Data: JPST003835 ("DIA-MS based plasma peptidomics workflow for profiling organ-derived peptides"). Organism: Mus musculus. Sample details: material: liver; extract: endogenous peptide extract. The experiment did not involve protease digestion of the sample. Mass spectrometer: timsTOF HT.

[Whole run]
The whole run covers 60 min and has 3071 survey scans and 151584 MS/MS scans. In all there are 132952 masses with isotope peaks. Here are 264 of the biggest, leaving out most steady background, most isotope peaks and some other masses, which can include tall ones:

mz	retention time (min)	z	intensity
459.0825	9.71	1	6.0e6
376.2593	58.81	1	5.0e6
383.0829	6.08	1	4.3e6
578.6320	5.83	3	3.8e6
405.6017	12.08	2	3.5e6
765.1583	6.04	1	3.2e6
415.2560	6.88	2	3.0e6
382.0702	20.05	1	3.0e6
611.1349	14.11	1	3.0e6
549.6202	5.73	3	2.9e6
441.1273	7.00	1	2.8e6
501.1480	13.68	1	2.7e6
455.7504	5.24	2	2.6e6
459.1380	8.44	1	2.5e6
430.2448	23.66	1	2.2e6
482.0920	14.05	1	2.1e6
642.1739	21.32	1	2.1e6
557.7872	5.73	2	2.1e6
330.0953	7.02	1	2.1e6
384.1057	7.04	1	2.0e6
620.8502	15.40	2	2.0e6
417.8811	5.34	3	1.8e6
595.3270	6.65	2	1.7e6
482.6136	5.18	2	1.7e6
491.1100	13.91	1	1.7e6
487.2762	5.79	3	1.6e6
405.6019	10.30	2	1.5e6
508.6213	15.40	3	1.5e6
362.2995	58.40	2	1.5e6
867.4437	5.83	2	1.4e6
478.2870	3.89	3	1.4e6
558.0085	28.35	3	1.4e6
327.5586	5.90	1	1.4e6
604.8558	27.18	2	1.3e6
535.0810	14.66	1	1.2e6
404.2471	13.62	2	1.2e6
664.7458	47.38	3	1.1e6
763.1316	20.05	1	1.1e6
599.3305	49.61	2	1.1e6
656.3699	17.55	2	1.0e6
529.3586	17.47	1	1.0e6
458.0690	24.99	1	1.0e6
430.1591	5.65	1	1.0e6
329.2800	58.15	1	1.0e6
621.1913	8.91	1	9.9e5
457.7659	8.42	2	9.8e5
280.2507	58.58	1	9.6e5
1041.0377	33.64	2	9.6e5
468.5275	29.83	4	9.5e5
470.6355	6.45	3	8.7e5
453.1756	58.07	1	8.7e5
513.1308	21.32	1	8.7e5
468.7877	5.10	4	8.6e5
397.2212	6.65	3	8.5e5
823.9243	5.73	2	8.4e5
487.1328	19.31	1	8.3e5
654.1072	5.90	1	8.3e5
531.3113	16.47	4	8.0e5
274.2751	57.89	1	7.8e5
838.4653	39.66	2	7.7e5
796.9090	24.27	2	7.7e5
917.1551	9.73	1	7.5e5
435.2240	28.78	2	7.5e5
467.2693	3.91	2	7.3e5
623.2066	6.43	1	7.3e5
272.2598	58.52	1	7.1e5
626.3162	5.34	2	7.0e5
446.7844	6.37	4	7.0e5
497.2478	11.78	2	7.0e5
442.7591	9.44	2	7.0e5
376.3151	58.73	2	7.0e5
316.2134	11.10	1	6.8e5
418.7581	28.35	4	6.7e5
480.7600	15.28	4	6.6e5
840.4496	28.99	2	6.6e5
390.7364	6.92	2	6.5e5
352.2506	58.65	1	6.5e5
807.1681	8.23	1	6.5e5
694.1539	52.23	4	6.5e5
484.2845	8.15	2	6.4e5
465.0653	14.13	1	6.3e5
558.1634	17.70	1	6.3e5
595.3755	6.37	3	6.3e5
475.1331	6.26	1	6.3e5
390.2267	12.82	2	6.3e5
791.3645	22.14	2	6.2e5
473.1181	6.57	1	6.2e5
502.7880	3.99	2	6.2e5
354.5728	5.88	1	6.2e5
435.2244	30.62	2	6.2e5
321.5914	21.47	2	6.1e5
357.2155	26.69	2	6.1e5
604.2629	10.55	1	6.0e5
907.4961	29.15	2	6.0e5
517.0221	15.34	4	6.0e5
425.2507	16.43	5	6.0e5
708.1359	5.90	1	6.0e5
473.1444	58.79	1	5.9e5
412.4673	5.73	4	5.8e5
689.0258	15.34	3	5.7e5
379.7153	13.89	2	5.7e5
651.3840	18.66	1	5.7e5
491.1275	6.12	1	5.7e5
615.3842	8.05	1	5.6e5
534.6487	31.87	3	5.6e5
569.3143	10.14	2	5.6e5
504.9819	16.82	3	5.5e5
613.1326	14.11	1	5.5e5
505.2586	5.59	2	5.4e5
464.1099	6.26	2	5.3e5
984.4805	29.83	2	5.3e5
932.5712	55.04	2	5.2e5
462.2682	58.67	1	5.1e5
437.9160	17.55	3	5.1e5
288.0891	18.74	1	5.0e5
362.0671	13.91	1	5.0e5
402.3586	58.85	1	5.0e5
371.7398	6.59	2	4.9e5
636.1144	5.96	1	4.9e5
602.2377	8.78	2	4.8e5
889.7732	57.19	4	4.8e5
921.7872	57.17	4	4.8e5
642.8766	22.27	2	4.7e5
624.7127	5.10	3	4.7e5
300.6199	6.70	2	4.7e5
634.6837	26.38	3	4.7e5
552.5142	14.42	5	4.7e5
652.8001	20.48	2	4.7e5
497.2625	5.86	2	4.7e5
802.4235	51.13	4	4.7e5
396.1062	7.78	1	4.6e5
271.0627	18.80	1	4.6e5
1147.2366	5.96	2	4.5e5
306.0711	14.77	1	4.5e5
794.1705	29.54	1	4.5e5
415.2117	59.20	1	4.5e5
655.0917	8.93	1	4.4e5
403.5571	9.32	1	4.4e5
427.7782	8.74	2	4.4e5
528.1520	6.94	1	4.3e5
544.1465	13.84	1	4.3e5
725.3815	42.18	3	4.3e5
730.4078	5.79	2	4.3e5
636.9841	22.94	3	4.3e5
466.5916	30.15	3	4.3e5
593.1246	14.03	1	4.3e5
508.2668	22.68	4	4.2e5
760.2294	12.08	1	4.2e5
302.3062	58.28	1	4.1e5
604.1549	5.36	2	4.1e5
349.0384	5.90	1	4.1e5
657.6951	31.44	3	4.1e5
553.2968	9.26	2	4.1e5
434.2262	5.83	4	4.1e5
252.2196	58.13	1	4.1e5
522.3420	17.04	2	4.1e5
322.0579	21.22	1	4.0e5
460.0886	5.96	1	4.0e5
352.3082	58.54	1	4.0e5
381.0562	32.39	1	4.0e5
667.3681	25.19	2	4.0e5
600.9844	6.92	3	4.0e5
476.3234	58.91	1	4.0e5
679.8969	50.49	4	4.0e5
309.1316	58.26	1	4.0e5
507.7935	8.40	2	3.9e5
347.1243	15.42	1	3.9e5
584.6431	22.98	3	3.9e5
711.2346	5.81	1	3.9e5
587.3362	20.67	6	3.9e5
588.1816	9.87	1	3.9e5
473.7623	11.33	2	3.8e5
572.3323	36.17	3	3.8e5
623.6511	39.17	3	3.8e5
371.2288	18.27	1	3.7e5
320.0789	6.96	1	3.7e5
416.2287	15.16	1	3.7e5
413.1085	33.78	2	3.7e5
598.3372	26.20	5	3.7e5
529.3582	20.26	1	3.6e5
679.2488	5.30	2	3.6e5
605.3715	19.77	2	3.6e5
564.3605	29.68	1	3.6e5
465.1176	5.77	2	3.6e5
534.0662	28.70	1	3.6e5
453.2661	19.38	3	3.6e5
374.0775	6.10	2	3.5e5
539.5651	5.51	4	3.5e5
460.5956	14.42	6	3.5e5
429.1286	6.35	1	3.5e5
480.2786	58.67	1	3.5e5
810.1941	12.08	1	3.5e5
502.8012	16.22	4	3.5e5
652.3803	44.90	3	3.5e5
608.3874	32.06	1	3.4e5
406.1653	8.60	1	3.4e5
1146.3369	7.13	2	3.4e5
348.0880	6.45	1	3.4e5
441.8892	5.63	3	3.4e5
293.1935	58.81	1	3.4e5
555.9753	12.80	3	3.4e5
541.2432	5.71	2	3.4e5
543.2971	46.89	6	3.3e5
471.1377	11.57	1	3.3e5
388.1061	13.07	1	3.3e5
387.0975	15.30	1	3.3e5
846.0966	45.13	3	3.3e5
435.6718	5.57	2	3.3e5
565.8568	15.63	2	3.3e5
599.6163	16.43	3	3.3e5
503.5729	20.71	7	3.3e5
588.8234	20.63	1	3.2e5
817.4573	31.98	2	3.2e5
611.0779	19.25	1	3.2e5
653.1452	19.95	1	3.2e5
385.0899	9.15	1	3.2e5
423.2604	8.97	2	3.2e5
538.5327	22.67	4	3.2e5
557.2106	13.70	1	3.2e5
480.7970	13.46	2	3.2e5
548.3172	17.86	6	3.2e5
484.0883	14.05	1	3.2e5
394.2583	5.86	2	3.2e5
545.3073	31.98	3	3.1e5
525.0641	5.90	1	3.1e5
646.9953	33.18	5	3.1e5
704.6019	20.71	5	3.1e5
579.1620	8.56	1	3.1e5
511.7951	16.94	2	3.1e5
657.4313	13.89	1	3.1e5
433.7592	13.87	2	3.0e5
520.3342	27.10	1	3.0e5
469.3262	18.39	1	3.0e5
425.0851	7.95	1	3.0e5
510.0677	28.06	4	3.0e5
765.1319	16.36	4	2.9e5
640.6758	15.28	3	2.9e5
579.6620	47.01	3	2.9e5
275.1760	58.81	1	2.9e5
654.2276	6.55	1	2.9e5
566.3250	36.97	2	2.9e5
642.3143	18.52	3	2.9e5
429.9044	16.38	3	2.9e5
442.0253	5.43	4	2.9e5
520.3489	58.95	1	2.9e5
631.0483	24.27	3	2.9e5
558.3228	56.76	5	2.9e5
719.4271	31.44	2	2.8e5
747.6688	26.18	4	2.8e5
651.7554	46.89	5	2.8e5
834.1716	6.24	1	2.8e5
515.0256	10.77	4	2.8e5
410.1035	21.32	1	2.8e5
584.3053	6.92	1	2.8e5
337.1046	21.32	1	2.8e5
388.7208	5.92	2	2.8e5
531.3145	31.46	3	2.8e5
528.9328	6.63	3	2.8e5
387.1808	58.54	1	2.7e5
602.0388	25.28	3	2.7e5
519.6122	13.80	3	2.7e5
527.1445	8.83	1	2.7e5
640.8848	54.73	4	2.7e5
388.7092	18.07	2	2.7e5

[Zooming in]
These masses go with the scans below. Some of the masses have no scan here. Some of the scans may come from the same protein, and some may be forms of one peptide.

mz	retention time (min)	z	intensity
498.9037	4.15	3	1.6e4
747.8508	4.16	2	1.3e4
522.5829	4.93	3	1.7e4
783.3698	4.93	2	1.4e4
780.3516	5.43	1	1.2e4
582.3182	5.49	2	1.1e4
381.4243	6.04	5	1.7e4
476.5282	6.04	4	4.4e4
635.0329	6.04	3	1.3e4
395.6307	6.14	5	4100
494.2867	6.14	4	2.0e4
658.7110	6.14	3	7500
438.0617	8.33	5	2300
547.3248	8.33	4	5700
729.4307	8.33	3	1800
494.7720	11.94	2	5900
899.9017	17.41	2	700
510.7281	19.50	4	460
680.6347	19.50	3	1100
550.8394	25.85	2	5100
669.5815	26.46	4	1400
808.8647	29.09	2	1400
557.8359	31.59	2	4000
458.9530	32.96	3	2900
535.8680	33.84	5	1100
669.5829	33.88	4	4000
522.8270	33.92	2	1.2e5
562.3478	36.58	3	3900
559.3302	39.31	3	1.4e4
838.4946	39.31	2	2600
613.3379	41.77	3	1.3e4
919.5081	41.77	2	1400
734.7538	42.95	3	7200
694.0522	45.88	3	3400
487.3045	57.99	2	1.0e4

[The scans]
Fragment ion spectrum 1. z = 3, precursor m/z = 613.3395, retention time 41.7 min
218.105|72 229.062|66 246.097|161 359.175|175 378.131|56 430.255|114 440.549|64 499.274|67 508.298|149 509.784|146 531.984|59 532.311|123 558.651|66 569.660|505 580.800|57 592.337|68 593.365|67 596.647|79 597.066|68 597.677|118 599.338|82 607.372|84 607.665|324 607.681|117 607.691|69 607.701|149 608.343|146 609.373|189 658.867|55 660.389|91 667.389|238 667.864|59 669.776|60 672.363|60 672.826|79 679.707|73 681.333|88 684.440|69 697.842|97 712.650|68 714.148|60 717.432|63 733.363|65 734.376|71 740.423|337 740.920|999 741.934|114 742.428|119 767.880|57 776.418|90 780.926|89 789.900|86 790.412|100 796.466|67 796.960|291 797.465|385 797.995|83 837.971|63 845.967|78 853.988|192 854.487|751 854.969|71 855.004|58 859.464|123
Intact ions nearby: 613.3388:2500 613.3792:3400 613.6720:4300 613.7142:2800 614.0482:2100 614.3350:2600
Leading candidate: MNIFDRKINFDALLK
Posterior probability: 99%
Runners-up: none
Peak assignments: {"y10 2+": 609.37, "y12 2+": 740.42, "y13 2+": 796.96, "y14 2+": 853.99, "y14 3+": 569.66, "b3": 359.18, "b8 2+": 509.78, "b11 2+": 697.84, "b12 2+": 733.36, "b13 2+": 789.90, "b2-NH3": 229.06, "precursor-NH3 3+": 607.67, "y13 2+ isotope": 797.47}

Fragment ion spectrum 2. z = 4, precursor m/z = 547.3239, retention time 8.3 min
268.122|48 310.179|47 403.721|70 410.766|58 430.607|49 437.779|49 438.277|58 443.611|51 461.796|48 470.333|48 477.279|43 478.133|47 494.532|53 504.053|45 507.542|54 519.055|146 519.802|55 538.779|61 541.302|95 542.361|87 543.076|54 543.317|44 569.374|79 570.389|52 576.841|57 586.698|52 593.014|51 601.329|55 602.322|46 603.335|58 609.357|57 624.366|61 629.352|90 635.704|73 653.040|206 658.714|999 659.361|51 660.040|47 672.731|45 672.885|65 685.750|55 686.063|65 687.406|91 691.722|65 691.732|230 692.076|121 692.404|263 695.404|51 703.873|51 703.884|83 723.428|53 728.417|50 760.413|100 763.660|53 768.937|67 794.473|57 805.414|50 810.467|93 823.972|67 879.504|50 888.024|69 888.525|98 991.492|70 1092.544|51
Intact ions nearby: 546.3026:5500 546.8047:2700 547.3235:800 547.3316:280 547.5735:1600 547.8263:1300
Leading candidate: LVAQKKLGKKTGEGFYKYK
Posterior probability: 99%
Runners-up: none
Peak assignments: {"y2": 310.18, "y3": 438.28, "y4": 601.33, "y6": 805.41, "y8": 991.49, "y9": 1092.54, "y14 2+": 823.97, "y15 2+": 888.02, "y17 3+": 658.71, "y18 3+": 691.73, "y18 4+": 519.06, "y15-NH3 2+": 879.50, "b8-H2O 2+": 410.77, "precursor-NH3 4+": 543.08, "y15 2+ isotope": 888.53}

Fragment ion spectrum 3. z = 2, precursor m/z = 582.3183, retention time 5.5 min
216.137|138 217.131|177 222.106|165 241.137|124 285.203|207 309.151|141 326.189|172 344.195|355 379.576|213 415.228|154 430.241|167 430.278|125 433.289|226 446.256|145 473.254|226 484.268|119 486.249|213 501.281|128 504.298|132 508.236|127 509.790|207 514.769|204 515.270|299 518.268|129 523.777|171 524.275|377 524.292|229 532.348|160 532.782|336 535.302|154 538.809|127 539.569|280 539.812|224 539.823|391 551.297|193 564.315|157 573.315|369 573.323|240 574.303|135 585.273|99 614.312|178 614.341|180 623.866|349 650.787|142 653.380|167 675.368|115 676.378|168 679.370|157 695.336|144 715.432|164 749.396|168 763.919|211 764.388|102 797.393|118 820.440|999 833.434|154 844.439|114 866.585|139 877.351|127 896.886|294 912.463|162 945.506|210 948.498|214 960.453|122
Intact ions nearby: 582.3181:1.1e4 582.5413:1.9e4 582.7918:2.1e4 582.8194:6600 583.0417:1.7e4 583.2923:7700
Leading candidate: SKQAAKTETTV
Posterior probability: 99%
Runners-up: none
Peak assignments: {"y7": 749.40, "y8": 820.44, "y9": 948.50, "y10 2+": 538.81, "b2": 216.14, "b3": 344.20, "b4": 415.23, "b8": 844.44, "b9": 945.51, "b9 2+": 473.25, "b10 2+": 523.78, "b3-H2O": 326.19, "b10-H2O 2+": 514.77, "b10-NH3 2+": 515.27, "precursor-H2O 2+": 573.32}

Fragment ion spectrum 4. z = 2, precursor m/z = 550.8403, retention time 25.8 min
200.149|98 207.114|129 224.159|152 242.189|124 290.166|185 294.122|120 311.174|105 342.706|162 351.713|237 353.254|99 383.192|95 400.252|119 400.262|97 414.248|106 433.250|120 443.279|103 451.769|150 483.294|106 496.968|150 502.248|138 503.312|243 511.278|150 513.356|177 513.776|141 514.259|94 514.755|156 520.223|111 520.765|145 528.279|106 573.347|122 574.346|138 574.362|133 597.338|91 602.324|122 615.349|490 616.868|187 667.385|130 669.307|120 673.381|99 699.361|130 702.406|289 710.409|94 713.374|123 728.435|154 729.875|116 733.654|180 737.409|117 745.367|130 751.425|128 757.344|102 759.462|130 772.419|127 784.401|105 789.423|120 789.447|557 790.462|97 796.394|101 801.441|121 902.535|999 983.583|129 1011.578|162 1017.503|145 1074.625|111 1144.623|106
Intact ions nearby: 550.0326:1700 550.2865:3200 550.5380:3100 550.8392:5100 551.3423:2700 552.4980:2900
Leading candidate: VVLSQASKLGV
Posterior probability: 99%
Runners-up: none
Peak assignments: {"y5": 503.31, "y6": 574.36, "y7": 702.41, "y7 2+": 351.71, "y8": 789.45, "y9": 902.54, "y9 2+": 451.77, "b10": 983.58, "y7-H2O 2+": 342.71, "y8-NH3": 772.42, "b7-H2O": 667.39, "b10-H2O 2+": 483.29}

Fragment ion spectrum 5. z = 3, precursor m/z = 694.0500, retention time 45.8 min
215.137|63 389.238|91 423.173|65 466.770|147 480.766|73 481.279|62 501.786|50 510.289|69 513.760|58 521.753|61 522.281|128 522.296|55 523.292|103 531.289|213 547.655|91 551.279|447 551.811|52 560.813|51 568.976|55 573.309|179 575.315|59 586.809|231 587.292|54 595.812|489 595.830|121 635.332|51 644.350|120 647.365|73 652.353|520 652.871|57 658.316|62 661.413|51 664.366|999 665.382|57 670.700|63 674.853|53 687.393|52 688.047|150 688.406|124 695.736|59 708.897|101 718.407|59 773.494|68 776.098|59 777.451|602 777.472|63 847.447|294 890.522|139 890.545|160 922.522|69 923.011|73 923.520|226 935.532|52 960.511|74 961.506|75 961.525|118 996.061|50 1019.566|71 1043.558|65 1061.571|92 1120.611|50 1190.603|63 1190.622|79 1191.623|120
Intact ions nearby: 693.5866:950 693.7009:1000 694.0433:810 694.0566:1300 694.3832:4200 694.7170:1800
Leading candidate: TILHPNGNITELLLKEGFA
Posterior probability: 99%
Runners-up: none
Peak assignments: {"y5": 551.28, "y6": 664.37, "y7": 777.45, "y8": 890.55, "y9": 1019.57, "y9 2+": 510.29, "y10": 1120.61, "y10 2+": 560.81, "b2": 215.14, "b8": 847.45, "b9": 960.51, "b9 2+": 480.77, "b10": 1061.57, "b10 2+": 531.29, "b11": 1190.62, "b11 2+": 595.81, "b12 2+": 652.35, "b13 2+": 708.90, "b17 2+": 922.52, "b18 2+": 996.06, "y9-NH3 2+": 501.79, "y10-H2O 2+": 551.81, "y12-H2O 2+": 665.38, "b10-H2O": 1043.56, "b10-H2O 2+": 522.28, "b11-H2O 2+": 586.81, "b11-NH3 2+": 587.29, "precursor-H2O 3+": 688.05, "b9 isotope": 961.51}

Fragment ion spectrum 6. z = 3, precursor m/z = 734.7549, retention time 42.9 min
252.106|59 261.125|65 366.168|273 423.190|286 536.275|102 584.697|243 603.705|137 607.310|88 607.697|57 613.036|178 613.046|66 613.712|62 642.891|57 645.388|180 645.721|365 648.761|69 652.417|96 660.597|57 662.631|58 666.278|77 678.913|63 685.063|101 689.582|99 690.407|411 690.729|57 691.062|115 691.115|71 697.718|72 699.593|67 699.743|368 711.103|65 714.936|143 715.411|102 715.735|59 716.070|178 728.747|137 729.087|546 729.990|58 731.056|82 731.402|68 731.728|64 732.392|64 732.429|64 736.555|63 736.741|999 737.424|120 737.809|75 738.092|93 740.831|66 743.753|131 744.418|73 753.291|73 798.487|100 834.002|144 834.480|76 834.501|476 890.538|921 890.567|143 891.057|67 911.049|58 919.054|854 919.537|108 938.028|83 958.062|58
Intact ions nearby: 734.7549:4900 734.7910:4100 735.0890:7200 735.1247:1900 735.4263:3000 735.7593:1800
Leading candidate: SSIIRKVISTTK[Acetyl]APAAIGPYS
Posterior probability: 60%
Runners-up: [Acetyl]-SSIIRKVISTTKAPAAIGPYS [30%]
The fragments leave the site open.
Peak assignments for the first candidate: {"y3": 366.17, "y4": 423.19, "y5": 536.28, "y6": 607.31, "y18 2+": 958.06, "b12 2+": 678.91, "b15 2+": 798.49, "b16 2+": 834.00, "b17 2+": 890.54, "b18 2+": 919.05, "precursor-NH3 3+": 729.09}

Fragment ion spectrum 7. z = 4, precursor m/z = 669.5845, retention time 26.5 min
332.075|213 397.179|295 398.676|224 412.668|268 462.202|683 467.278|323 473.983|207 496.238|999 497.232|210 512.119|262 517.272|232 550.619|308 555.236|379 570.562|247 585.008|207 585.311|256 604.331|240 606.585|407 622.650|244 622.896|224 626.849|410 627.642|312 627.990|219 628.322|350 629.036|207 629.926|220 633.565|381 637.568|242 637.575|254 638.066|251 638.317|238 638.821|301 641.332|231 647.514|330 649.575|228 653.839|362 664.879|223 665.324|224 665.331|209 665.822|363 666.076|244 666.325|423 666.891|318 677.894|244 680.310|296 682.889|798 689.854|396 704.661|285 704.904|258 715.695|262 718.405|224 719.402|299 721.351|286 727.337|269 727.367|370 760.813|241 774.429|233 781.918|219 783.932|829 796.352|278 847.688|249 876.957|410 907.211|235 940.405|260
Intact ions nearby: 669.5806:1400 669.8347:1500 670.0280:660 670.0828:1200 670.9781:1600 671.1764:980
Leading candidate: AGHMVPSDQGEMALKMM[Oxidation]KLVTKQE
Posterior probability: 45%
Runners-up: AGHMVPSDQGEMALKM[Oxidation]MKLVTKQE [40%]
The fragments leave the site open.
Peak assignments for the first candidate: {"y5": 604.33, "y11 2+": 682.89, "y12 2+": 718.41, "y13 2+": 783.93, "y15 2+": 876.96, "y19 3+": 727.37, "y22 4+": 637.57, "b5": 496.24, "b7": 680.31, "b9 2+": 462.20, "b11 2+": 555.24, "precursor-NH3 4+": 665.32}

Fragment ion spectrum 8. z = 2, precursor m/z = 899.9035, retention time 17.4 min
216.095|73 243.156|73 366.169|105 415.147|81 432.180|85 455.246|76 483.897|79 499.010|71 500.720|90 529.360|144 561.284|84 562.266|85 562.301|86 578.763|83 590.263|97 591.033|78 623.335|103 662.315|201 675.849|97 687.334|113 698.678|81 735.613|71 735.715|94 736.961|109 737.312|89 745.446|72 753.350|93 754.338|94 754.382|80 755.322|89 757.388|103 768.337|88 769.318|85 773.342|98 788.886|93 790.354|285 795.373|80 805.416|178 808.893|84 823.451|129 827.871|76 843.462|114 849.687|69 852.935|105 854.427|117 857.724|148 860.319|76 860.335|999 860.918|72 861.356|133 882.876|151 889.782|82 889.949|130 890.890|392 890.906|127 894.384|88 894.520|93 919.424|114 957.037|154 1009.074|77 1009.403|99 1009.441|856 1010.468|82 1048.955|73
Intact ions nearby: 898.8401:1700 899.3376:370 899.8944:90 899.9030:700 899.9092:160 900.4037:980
Leading candidate: QSSESGTLPSGPPGHTME
Posterior probability: 60%
Runners-up: none
Peak assignments: {"y7": 768.34, "y10": 1009.44, "b2": 216.10, "b4": 432.18, "b8": 790.35, "y9-H2O": 894.38, "b4-NH3": 415.15, "b8-NH3": 773.34, "precursor-H2O 2+": 890.89}

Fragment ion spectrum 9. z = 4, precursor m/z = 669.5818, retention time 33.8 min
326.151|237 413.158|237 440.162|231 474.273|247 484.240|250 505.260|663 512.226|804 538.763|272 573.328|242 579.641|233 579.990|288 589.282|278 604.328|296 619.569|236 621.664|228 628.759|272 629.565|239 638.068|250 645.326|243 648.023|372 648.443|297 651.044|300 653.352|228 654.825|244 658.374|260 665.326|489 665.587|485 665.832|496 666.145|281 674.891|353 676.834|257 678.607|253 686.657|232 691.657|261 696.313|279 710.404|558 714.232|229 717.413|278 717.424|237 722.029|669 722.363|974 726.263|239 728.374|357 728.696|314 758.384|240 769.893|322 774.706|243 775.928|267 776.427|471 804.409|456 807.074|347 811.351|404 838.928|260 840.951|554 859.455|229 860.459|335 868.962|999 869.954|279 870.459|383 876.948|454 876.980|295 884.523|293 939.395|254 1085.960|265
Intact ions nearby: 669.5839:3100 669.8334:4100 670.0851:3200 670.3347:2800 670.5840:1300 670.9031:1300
Leading candidate: AGHM[Oxidation]VPSDQGEMALKMMKLVTKQE
Posterior probability: 90%
Runners-up: none
Peak assignments: {"y4": 505.26, "y5": 604.33, "y6": 717.41, "y11 2+": 674.89, "y12 2+": 710.40, "y13 2+": 775.93, "y15 2+": 868.96, "y15 3+": 579.64, "y19 3+": 722.03, "b4": 413.16, "b5": 512.23, "b7": 696.31, "b8": 811.35, "b9": 939.40, "b12 2+": 628.76, "y15-NH3 2+": 860.46, "precursor-NH3 4+": 665.33, "y19 3+ isotope": 722.36, "y13 2+ isotope": 776.43}

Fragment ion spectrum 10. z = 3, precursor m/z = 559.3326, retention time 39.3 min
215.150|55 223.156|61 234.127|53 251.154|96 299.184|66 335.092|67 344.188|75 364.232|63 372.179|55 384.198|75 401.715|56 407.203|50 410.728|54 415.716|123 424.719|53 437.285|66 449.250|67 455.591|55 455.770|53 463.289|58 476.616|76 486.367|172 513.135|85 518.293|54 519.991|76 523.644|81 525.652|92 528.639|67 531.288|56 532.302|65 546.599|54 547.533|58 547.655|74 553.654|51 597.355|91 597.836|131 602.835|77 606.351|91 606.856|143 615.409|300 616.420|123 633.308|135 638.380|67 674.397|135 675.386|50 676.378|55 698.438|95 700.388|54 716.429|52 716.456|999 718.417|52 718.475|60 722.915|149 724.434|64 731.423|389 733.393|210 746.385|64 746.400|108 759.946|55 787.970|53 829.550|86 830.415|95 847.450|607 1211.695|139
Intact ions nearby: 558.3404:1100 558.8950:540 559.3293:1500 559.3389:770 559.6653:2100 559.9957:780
Compared with scan 5, the neutral mass is about 404.15 Da lighter. Shared peaks include scan 5's b8 and b10 2+. Moved by the same mass: scan 5's y9 to 615.41 (y5 here), y10 to 716.46 (y6 here).
Leading candidate: TILHPNGNITELLLK
Posterior probability: 99%
Runners-up: none
Peak assignments: {"y4": 486.37, "y5": 615.41, "y6": 716.46, "y7": 829.55, "y11": 1211.70, "y11 2+": 606.35, "y13 2+": 731.42, "y14 2+": 787.97, "b6": 676.38, "b7": 733.39, "b8": 847.45, "b10 2+": 531.29, "y6-H2O": 698.44, "y8-H2O 2+": 463.29, "y11-H2O 2+": 597.36, "y11-NH3 2+": 597.84, "y13-NH3 2+": 722.92, "b8-NH3": 830.42, "b8-NH3 2+": 415.72, "b13-NH3 2+": 700.39, "precursor-NH3 3+": 553.65, "ILH internal": 364.23}

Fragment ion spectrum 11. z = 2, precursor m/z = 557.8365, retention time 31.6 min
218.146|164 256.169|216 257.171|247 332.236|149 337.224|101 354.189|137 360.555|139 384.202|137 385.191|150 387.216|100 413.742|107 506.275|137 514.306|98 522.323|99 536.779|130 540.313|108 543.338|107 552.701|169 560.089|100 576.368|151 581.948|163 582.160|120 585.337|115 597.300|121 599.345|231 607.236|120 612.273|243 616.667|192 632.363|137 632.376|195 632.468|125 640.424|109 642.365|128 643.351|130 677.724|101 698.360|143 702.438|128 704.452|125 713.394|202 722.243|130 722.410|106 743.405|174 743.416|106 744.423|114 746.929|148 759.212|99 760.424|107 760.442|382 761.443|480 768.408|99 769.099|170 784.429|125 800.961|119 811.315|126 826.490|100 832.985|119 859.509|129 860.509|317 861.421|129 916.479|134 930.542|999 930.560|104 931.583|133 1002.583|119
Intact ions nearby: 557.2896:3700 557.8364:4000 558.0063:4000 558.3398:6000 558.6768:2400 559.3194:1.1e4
Leading candidate: AIAVQGPFIKA
Posterior probability: 99%
Runners-up: none
Peak assignments: {"y2": 218.15, "y6": 632.38, "y7": 760.44, "y8": 859.51, "y9": 930.54, "y10 2+": 522.32, "b3": 256.17, "b6": 540.31, "b8": 784.43, "y7-NH3": 743.41, "b4-H2O": 337.22}

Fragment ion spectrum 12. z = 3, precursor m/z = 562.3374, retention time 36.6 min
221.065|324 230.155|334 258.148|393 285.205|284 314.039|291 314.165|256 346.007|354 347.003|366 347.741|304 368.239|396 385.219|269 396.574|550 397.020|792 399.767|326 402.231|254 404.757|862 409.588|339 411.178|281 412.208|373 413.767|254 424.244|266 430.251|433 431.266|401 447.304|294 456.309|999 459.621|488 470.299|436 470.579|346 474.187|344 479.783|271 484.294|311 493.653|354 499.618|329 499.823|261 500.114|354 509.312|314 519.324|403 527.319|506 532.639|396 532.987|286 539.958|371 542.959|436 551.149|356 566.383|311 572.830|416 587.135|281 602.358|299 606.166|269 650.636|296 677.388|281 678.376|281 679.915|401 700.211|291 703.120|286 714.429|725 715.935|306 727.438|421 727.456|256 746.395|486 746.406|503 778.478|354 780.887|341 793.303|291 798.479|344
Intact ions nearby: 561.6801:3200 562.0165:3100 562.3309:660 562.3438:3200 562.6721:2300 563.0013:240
Leading candidate: [Acetyl]-SSIIRKVISTTKAPAA
Posterior probability: 90%
Runners-up: none
Peak assignments: {"y3": 258.15, "y8": 746.41, "y9 2+": 430.25, "y10 2+": 479.78, "y15 2+": 778.48, "y15 3+": 519.32, "b6": 727.44, "b7 2+": 413.77, "b8 2+": 470.30, "b13 2+": 714.43, "b15 2+": 798.48, "b7-H2O 2+": 404.76}

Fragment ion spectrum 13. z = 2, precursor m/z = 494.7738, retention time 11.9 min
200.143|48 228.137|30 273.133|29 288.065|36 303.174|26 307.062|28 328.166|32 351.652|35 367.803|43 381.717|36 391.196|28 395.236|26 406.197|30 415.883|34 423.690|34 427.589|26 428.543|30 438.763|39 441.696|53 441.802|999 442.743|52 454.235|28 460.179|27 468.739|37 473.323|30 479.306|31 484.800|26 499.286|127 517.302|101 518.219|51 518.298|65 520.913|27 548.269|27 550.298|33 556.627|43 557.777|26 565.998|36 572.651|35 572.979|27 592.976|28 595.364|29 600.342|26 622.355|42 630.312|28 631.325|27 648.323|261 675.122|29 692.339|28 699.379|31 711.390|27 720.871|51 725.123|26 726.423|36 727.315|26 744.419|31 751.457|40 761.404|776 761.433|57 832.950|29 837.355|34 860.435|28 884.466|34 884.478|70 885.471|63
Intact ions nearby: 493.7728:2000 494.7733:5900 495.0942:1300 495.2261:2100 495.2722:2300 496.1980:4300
Leading candidate: NILTKSSPE
Posterior probability: 80%
Runners-up: none
Peak assignments: {"y6": 648.32, "y7": 761.40, "b2": 228.14, "b7": 744.42, "y6-H2O": 630.31, "b7-H2O": 726.42, "a2": 200.14}

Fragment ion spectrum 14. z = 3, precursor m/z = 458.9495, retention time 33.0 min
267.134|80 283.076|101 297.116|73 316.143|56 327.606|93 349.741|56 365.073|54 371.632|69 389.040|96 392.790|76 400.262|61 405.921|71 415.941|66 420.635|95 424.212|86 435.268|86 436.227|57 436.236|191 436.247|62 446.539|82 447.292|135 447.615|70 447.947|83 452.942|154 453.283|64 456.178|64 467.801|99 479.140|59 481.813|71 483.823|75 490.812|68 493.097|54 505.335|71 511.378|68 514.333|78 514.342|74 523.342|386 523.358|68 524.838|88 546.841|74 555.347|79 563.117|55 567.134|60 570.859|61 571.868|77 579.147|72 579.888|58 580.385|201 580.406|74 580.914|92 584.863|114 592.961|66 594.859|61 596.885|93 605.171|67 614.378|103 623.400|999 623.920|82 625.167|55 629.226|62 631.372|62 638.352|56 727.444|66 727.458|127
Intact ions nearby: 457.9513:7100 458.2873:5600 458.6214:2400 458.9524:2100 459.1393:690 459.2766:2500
Relative to scan 12, the neutral mass is about 310.16 Da lighter. Recurring here: that scan's b6. Shifted by that mass, divided by the ion's charge: scan 12's y8 to 436.24 (y4 here), y15 2+ to 623.40 (y11 2+ here).
Leading candidate: [Acetyl]-SSIIRKVISTTK
Posterior probability: 90%
Runners-up: none
Peak assignments: {"y4": 436.24, "y9 2+": 523.34, "y10 2+": 579.89, "y11 2+": 623.40, "b6": 727.44, "y6-NH3": 631.37, "y9-H2O 2+": 514.33, "b10-H2O 2+": 555.35, "precursor-H2O 3+": 452.94}

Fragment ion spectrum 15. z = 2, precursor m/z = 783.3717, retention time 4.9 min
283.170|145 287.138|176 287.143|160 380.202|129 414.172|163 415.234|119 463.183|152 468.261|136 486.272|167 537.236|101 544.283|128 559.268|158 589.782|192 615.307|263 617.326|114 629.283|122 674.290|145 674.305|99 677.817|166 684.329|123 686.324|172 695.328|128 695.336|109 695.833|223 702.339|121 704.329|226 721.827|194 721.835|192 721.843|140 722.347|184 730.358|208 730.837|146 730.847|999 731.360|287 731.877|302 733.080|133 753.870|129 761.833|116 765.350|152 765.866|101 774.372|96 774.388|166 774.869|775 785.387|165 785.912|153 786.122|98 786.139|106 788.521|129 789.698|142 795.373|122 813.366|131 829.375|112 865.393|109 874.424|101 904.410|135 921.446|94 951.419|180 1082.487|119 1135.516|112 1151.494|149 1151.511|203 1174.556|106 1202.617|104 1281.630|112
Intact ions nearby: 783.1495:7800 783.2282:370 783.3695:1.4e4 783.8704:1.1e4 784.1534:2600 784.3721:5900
Leading candidate: ASQKAESEAKETEAS
Posterior probability: 99%
Runners-up: none
Peak assignments: {"y9": 951.42, "y11": 1151.51, "y13 2+": 704.33, "b3": 287.14, "b4": 415.23, "b5": 486.27, "b6": 615.31, "b7": 702.34, "b13 2+": 695.33, "b14 2+": 730.85, "y13-NH3 2+": 695.83, "b5-H2O": 468.26, "b7-H2O": 684.33, "b8-H2O": 813.37, "b13-H2O 2+": 686.32, "b14-H2O 2+": 721.84, "b14-NH3 2+": 722.35, "precursor-H2O 2+": 774.37, "precursor-NH3 2+": 774.87}

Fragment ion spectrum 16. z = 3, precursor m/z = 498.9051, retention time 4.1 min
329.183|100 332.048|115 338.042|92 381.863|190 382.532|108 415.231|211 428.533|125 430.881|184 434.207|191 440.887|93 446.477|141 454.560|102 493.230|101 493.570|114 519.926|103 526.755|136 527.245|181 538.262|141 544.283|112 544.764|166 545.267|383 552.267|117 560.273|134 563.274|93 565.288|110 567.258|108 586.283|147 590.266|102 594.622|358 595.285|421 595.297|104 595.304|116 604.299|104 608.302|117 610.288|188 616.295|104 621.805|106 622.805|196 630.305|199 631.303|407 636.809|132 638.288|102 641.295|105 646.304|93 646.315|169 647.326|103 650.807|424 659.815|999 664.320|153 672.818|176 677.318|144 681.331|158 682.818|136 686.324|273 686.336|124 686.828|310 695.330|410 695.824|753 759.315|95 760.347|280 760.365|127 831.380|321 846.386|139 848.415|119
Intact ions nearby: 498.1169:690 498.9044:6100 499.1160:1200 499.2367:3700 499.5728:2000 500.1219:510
Against scan 15, the neutral mass is about 71.04 Da lighter. Moved by the same mass, divided by the ion's charge: scan 15's b5 to 415.23 (b4 here), b6 to 544.28 (b5 here), b7 to 631.30 (b6 here), b13 2+ to 659.82 (b12 2+ here), b14 2+ to 695.33 (b13 2+ here).
Leading candidate: SQKAESEAKETEAS
Posterior probability: 99%
Runners-up: none
Peak assignments: {"y6": 664.32, "b4": 415.23, "b5": 544.28, "b6": 631.30, "b7": 760.35, "b8": 831.38, "b10 2+": 544.76, "b11 2+": 595.29, "b12 2+": 659.82, "b13 2+": 695.33, "y6-H2O": 646.30, "y8-H2O": 846.39, "y11-H2O 2+": 567.26, "y13-NH3 2+": 695.82, "b5-NH3": 527.25, "b11-H2O 2+": 586.28, "b12-H2O 2+": 650.81, "b13-H2O 2+": 686.32, "b13-NH3 2+": 686.83, "precursor-NH3 3+": 493.23, "KAE internal": 329.18}

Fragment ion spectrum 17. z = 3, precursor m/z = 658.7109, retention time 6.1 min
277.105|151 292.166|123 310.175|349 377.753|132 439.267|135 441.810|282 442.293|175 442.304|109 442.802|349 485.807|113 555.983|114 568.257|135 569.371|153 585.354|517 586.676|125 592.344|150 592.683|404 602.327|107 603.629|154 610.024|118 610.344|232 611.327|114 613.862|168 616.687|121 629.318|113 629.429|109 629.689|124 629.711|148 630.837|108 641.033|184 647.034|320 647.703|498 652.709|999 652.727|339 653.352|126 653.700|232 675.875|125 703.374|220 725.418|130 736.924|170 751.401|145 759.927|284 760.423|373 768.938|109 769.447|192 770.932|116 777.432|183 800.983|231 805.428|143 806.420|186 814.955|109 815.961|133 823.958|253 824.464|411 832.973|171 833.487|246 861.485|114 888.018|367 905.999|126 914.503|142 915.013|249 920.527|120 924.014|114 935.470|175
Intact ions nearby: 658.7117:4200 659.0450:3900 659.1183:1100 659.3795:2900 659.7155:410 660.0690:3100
Compared with scan 2, the neutral mass is about 212.16 Da lighter. Shared peaks include that scan's y2, y6, y14 2+ and y15 2+.
Leading candidate: AQKKLGKKTGEGFYKYK
Posterior probability: 99%
Runners-up: none
Peak assignments: {"y2": 310.18, "y6": 805.43, "y12 2+": 703.37, "y13 2+": 759.93, "y14 2+": 823.96, "y15 2+": 888.02, "y15 3+": 592.34, "b5": 569.37, "b7 2+": 377.75, "b11 2+": 585.35, "b12 2+": 613.86, "b14 2+": 768.94, "b15 2+": 832.97, "b16 2+": 914.50, "y2-H2O": 292.17, "y13-NH3 2+": 751.40, "y14-H2O 2+": 814.96, "b4-NH3": 439.27, "b14-NH3 2+": 760.42, "b15-NH3 2+": 824.46, "b16-NH3 2+": 906.00, "precursor-H2O 3+": 652.71, "b14 2+ isotope": 769.45}

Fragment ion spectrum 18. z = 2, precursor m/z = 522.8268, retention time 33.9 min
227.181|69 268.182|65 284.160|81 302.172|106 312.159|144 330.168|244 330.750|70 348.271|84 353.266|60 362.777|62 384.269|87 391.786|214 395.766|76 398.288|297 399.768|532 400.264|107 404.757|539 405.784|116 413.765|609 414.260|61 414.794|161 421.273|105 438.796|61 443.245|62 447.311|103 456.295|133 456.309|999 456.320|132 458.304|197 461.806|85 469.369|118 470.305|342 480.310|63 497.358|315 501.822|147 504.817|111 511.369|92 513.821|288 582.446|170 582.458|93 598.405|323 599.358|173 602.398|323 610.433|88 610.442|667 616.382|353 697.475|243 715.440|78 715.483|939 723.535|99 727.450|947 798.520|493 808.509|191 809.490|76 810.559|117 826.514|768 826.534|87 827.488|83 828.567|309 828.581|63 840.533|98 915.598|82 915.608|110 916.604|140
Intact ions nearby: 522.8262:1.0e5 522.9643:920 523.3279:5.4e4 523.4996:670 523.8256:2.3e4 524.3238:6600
Against scan 14, this peptide measures about 330.19 Da lighter. Recurring here: scan 14's b6. Moved by the same mass, divided by the ion's charge: that scan's y10 2+ to 414.79 (y7 2+ here), y11 2+ to 458.30 (y8 2+ here).
Leading candidate: [Acetyl]-SSIIRKVIS
Posterior probability: 99%
Runners-up: none
Peak assignments: {"y5": 602.40, "y6": 715.48, "y7": 828.57, "y7 2+": 414.79, "y8": 915.60, "y8 2+": 458.30, "b3": 330.17, "b4": 443.25, "b5": 599.36, "b6": 727.45, "b7": 826.51, "b7 2+": 413.77, "b8 2+": 470.31, "y6-H2O": 697.48, "y7-H2O": 810.56, "y7-H2O 2+": 405.78, "b3-H2O": 312.16, "b7-H2O": 808.51, "b7-NH3": 809.49, "b7-H2O 2+": 404.76, "a3": 302.17, "a7": 798.52, "precursor-H2O 2+": 513.82, "IRK internal": 398.29, "IRKV internal": 497.36, "IIRK internal": 511.37}

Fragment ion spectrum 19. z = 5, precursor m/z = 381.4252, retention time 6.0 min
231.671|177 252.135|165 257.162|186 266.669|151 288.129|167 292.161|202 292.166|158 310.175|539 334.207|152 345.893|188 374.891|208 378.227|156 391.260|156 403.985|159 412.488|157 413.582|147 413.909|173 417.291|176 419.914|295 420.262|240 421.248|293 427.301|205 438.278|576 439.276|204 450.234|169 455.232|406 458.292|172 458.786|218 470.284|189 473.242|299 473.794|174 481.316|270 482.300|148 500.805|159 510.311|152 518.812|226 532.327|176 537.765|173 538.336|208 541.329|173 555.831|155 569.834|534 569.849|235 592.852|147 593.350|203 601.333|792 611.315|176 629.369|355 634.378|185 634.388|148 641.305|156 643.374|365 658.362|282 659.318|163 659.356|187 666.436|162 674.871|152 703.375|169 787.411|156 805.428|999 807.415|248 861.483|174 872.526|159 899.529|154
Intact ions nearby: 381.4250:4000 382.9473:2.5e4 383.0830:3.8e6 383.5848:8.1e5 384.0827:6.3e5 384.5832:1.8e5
Against scan 17, this peptide measures about 71.02 Da lighter. The peaks in common include scan 17's y2, y6 and y12 2+.
Leading candidate: QKKLGKKTGEGFYKYK
Posterior probability: 90%
Runners-up: none
Peak assignments: {"y2": 310.18, "y3": 438.28, "y4": 601.33, "y6": 805.43, "y11 2+": 674.87, "y12 2+": 703.38, "b2": 257.16, "y2-H2O": 292.17, "y3-H2O": 420.26, "y3-NH3": 421.25, "y9-H2O 2+": 537.77, "b4-NH3": 481.32, "b5-NH3": 538.34, "b6-NH3": 666.44, "b10-NH3 2+": 541.33, "b11-NH3 2+": 569.83, "b12-NH3 2+": 643.37, "YKY internal": 455.23}

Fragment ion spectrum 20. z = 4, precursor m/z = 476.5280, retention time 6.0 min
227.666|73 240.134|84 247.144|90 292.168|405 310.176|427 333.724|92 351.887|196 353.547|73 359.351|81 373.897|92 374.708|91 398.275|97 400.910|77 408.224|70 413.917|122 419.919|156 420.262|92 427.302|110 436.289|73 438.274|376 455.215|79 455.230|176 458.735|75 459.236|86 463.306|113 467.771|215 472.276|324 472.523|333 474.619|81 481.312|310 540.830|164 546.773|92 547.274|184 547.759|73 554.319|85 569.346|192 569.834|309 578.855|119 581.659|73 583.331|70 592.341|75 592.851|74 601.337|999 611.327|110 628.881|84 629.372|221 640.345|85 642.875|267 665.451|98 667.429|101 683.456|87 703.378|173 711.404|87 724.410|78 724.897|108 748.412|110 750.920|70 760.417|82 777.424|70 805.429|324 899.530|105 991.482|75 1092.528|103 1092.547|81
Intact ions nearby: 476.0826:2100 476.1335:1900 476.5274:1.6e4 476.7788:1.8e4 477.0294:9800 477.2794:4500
The same neutral mass as scan 19, in a different charge state and at about the same time. Shared peaks include that scan's y2, y3, y4, y6 and y12 2+.
Leading candidate: QKKLGKKTGEGFYKYK
Posterior probability: 99%
Runners-up: none
Peak assignments: {"y2": 310.18, "y3": 438.27, "y4": 601.34, "y5": 748.41, "y5 2+": 374.71, "y6": 805.43, "y8": 991.48, "y9": 1092.53, "y9 2+": 546.77, "y12 2+": 703.38, "y15 3+": 592.34, "b6": 683.46, "y2-H2O": 292.17, "y3-H2O": 420.26, "y7-H2O 2+": 458.74, "y13-H2O 2+": 750.92, "b2-NH3": 240.13, "b4-NH3": 481.31, "b6-H2O": 665.45, "b6-NH3 2+": 333.72, "b10-H2O 2+": 540.83, "b11-H2O 2+": 569.35, "b11-NH3 2+": 569.83, "b12-H2O 2+": 642.88, "b13-H2O 2+": 724.41, "b13-NH3 2+": 724.90, "precursor-NH3 4+": 472.28, "KKLG internal": 427.30, "YKY internal": 455.23, "y7-H2O 2+ isotope": 459.24, "precursor-NH3 4+ isotope": 472.52}

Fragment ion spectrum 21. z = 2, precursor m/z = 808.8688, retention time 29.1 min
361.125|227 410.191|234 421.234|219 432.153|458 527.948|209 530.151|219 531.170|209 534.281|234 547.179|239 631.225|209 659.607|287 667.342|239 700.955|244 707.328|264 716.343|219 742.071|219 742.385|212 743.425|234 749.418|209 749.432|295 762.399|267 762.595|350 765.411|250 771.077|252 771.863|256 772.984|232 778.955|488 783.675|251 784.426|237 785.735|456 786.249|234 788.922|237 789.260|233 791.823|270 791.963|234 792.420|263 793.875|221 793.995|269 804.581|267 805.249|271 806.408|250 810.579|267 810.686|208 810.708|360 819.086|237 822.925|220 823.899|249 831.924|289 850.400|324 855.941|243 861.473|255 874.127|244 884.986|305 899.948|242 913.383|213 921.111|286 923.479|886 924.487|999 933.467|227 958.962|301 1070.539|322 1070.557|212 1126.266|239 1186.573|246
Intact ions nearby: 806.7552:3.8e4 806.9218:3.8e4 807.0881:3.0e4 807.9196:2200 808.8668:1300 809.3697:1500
Leading candidate: ADMNDFGTVNEIYK
Posterior probability: 90%
Runners-up: none
Peak assignments: {"y6": 765.41, "y8": 923.48, "y9": 1070.56, "b4": 432.15, "b5": 547.18, "b5-NH3": 530.15, "y8 isotope": 924.49}

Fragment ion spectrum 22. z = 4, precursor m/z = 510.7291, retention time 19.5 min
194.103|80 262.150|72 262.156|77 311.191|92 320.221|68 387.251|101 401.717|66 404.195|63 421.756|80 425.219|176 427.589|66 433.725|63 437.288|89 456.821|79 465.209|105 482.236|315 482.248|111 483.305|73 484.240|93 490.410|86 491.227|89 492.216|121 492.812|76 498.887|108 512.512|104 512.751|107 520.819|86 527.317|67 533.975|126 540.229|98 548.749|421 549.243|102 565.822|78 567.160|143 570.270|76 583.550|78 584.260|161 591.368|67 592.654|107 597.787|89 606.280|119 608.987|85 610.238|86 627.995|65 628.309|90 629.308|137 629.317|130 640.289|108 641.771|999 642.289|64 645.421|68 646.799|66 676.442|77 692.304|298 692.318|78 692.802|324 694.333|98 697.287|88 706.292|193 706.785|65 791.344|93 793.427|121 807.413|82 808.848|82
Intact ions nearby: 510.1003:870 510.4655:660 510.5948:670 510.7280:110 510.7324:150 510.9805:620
Leading candidate: RYGDFRADDADEFGYSR
Posterior probability: 99%
Runners-up: none
Peak assignments: {"y2": 262.15, "y3": 425.22, "y4": 482.24, "y5": 629.31, "b4": 492.22, "b7 2+": 433.73, "b8 2+": 491.23, "b9 2+": 548.75, "b10 2+": 584.26, "b11 2+": 641.77, "b12 2+": 706.29, "y4-NH3": 465.21, "y12-H2O 2+": 692.30, "y12-NH3 2+": 692.80, "b9-NH3 2+": 540.23, "b12-H2O 2+": 697.29}

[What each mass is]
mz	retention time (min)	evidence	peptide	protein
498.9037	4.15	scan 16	SQKAESEAKETEAS	Mrps16
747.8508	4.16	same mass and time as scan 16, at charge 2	SQKAESEAKETEAS	Mrps16
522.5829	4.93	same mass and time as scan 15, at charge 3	ASQKAESEAKETEAS	Mrps16
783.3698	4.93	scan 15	ASQKAESEAKETEAS	Mrps16
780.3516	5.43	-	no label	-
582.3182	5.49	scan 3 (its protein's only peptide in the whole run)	SKQAAKTETTV	Rassf6 (rests on one peptide)
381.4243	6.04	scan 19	QKKLGKKTGEGFYKYK	Hadh
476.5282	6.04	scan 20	QKKLGKKTGEGFYKYK	Hadh
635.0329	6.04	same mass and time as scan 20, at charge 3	QKKLGKKTGEGFYKYK	Hadh
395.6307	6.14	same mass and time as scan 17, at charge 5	AQKKLGKKTGEGFYKYK	Hadh
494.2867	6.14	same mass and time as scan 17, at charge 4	AQKKLGKKTGEGFYKYK	Hadh
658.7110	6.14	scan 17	AQKKLGKKTGEGFYKYK	Hadh
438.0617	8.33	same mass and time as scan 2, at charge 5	LVAQKKLGKKTGEGFYKYK	Hadh
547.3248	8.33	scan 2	LVAQKKLGKKTGEGFYKYK	Hadh
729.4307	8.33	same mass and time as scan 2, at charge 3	LVAQKKLGKKTGEGFYKYK	Hadh
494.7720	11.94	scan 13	NILTKSSPE (uncertain)	Scpep1, if the peptide is right
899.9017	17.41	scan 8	QSSESGTLPSGPPGHTME (uncertain)	Ndrg2, if the peptide is right
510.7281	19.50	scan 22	RYGDFRADDADEFGYSR	Snd1
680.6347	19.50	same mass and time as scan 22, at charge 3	RYGDFRADDADEFGYSR	Snd1
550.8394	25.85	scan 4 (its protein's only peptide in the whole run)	VVLSQASKLGV	Sec31a (rests on one peptide)
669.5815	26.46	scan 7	AGHMVPSDQGEMALKMM[Oxidation]KLVTKQE (site uncertain)	Scpep1
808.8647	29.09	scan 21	ADMNDFGTVNEIYK	Rida
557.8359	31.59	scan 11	AIAVQGPFIKA	Rida
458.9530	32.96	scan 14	[Acetyl]-SSIIRKVISTTK	Rida
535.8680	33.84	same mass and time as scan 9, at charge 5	AGHM[Oxidation]VPSDQGEMALKMMKLVTKQE	Scpep1
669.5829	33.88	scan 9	AGHM[Oxidation]VPSDQGEMALKMMKLVTKQE	Scpep1
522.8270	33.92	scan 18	[Acetyl]-SSIIRKVIS	Rida
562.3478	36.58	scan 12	[Acetyl]-SSIIRKVISTTKAPAA	Rida
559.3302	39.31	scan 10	TILHPNGNITELLLK	Snd1
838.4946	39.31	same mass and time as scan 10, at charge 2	TILHPNGNITELLLK	Snd1
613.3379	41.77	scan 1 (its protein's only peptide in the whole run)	MNIFDRKINFDALLK	Tmbim6 (rests on one peptide)
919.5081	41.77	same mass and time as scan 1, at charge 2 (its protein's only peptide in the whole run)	MNIFDRKINFDALLK	Tmbim6 (rests on one peptide)
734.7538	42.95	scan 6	SSIIRKVISTTK[Acetyl]APAAIGPYS (site uncertain)	Rida
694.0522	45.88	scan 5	TILHPNGNITELLLKEGFA	Snd1
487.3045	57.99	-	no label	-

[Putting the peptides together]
- Scans 2, 17, 19 and 20: 3 peptides of Hydroxyacyl-coenzyme A dehydrogenase, mitochondrial (Hadh, Q61425). These scans cover residues 296-314 of its 314 residues.
- Scans 5, 10 and 22: 3 peptides of Staphylococcal nuclease domain-containing protein 1 (Snd1, Q78PY7). These scans cover residues 276-294 and 894-910 of its 910 residues.
- Scans 6, 11, 12, 14, 18 and 21: 6 peptides of 2-iminobutanoate/2-iminopropanoate deaminase (Rida, P52760). These scans cover residues 2-22, 84-97 and 125-135 of its 135 residues.
- Scans 15 and 16: 2 peptides of Small ribosomal subunit protein bS16m (Mrps16, Q9CPX7). These scans cover residues 121-135 of its 135 residues.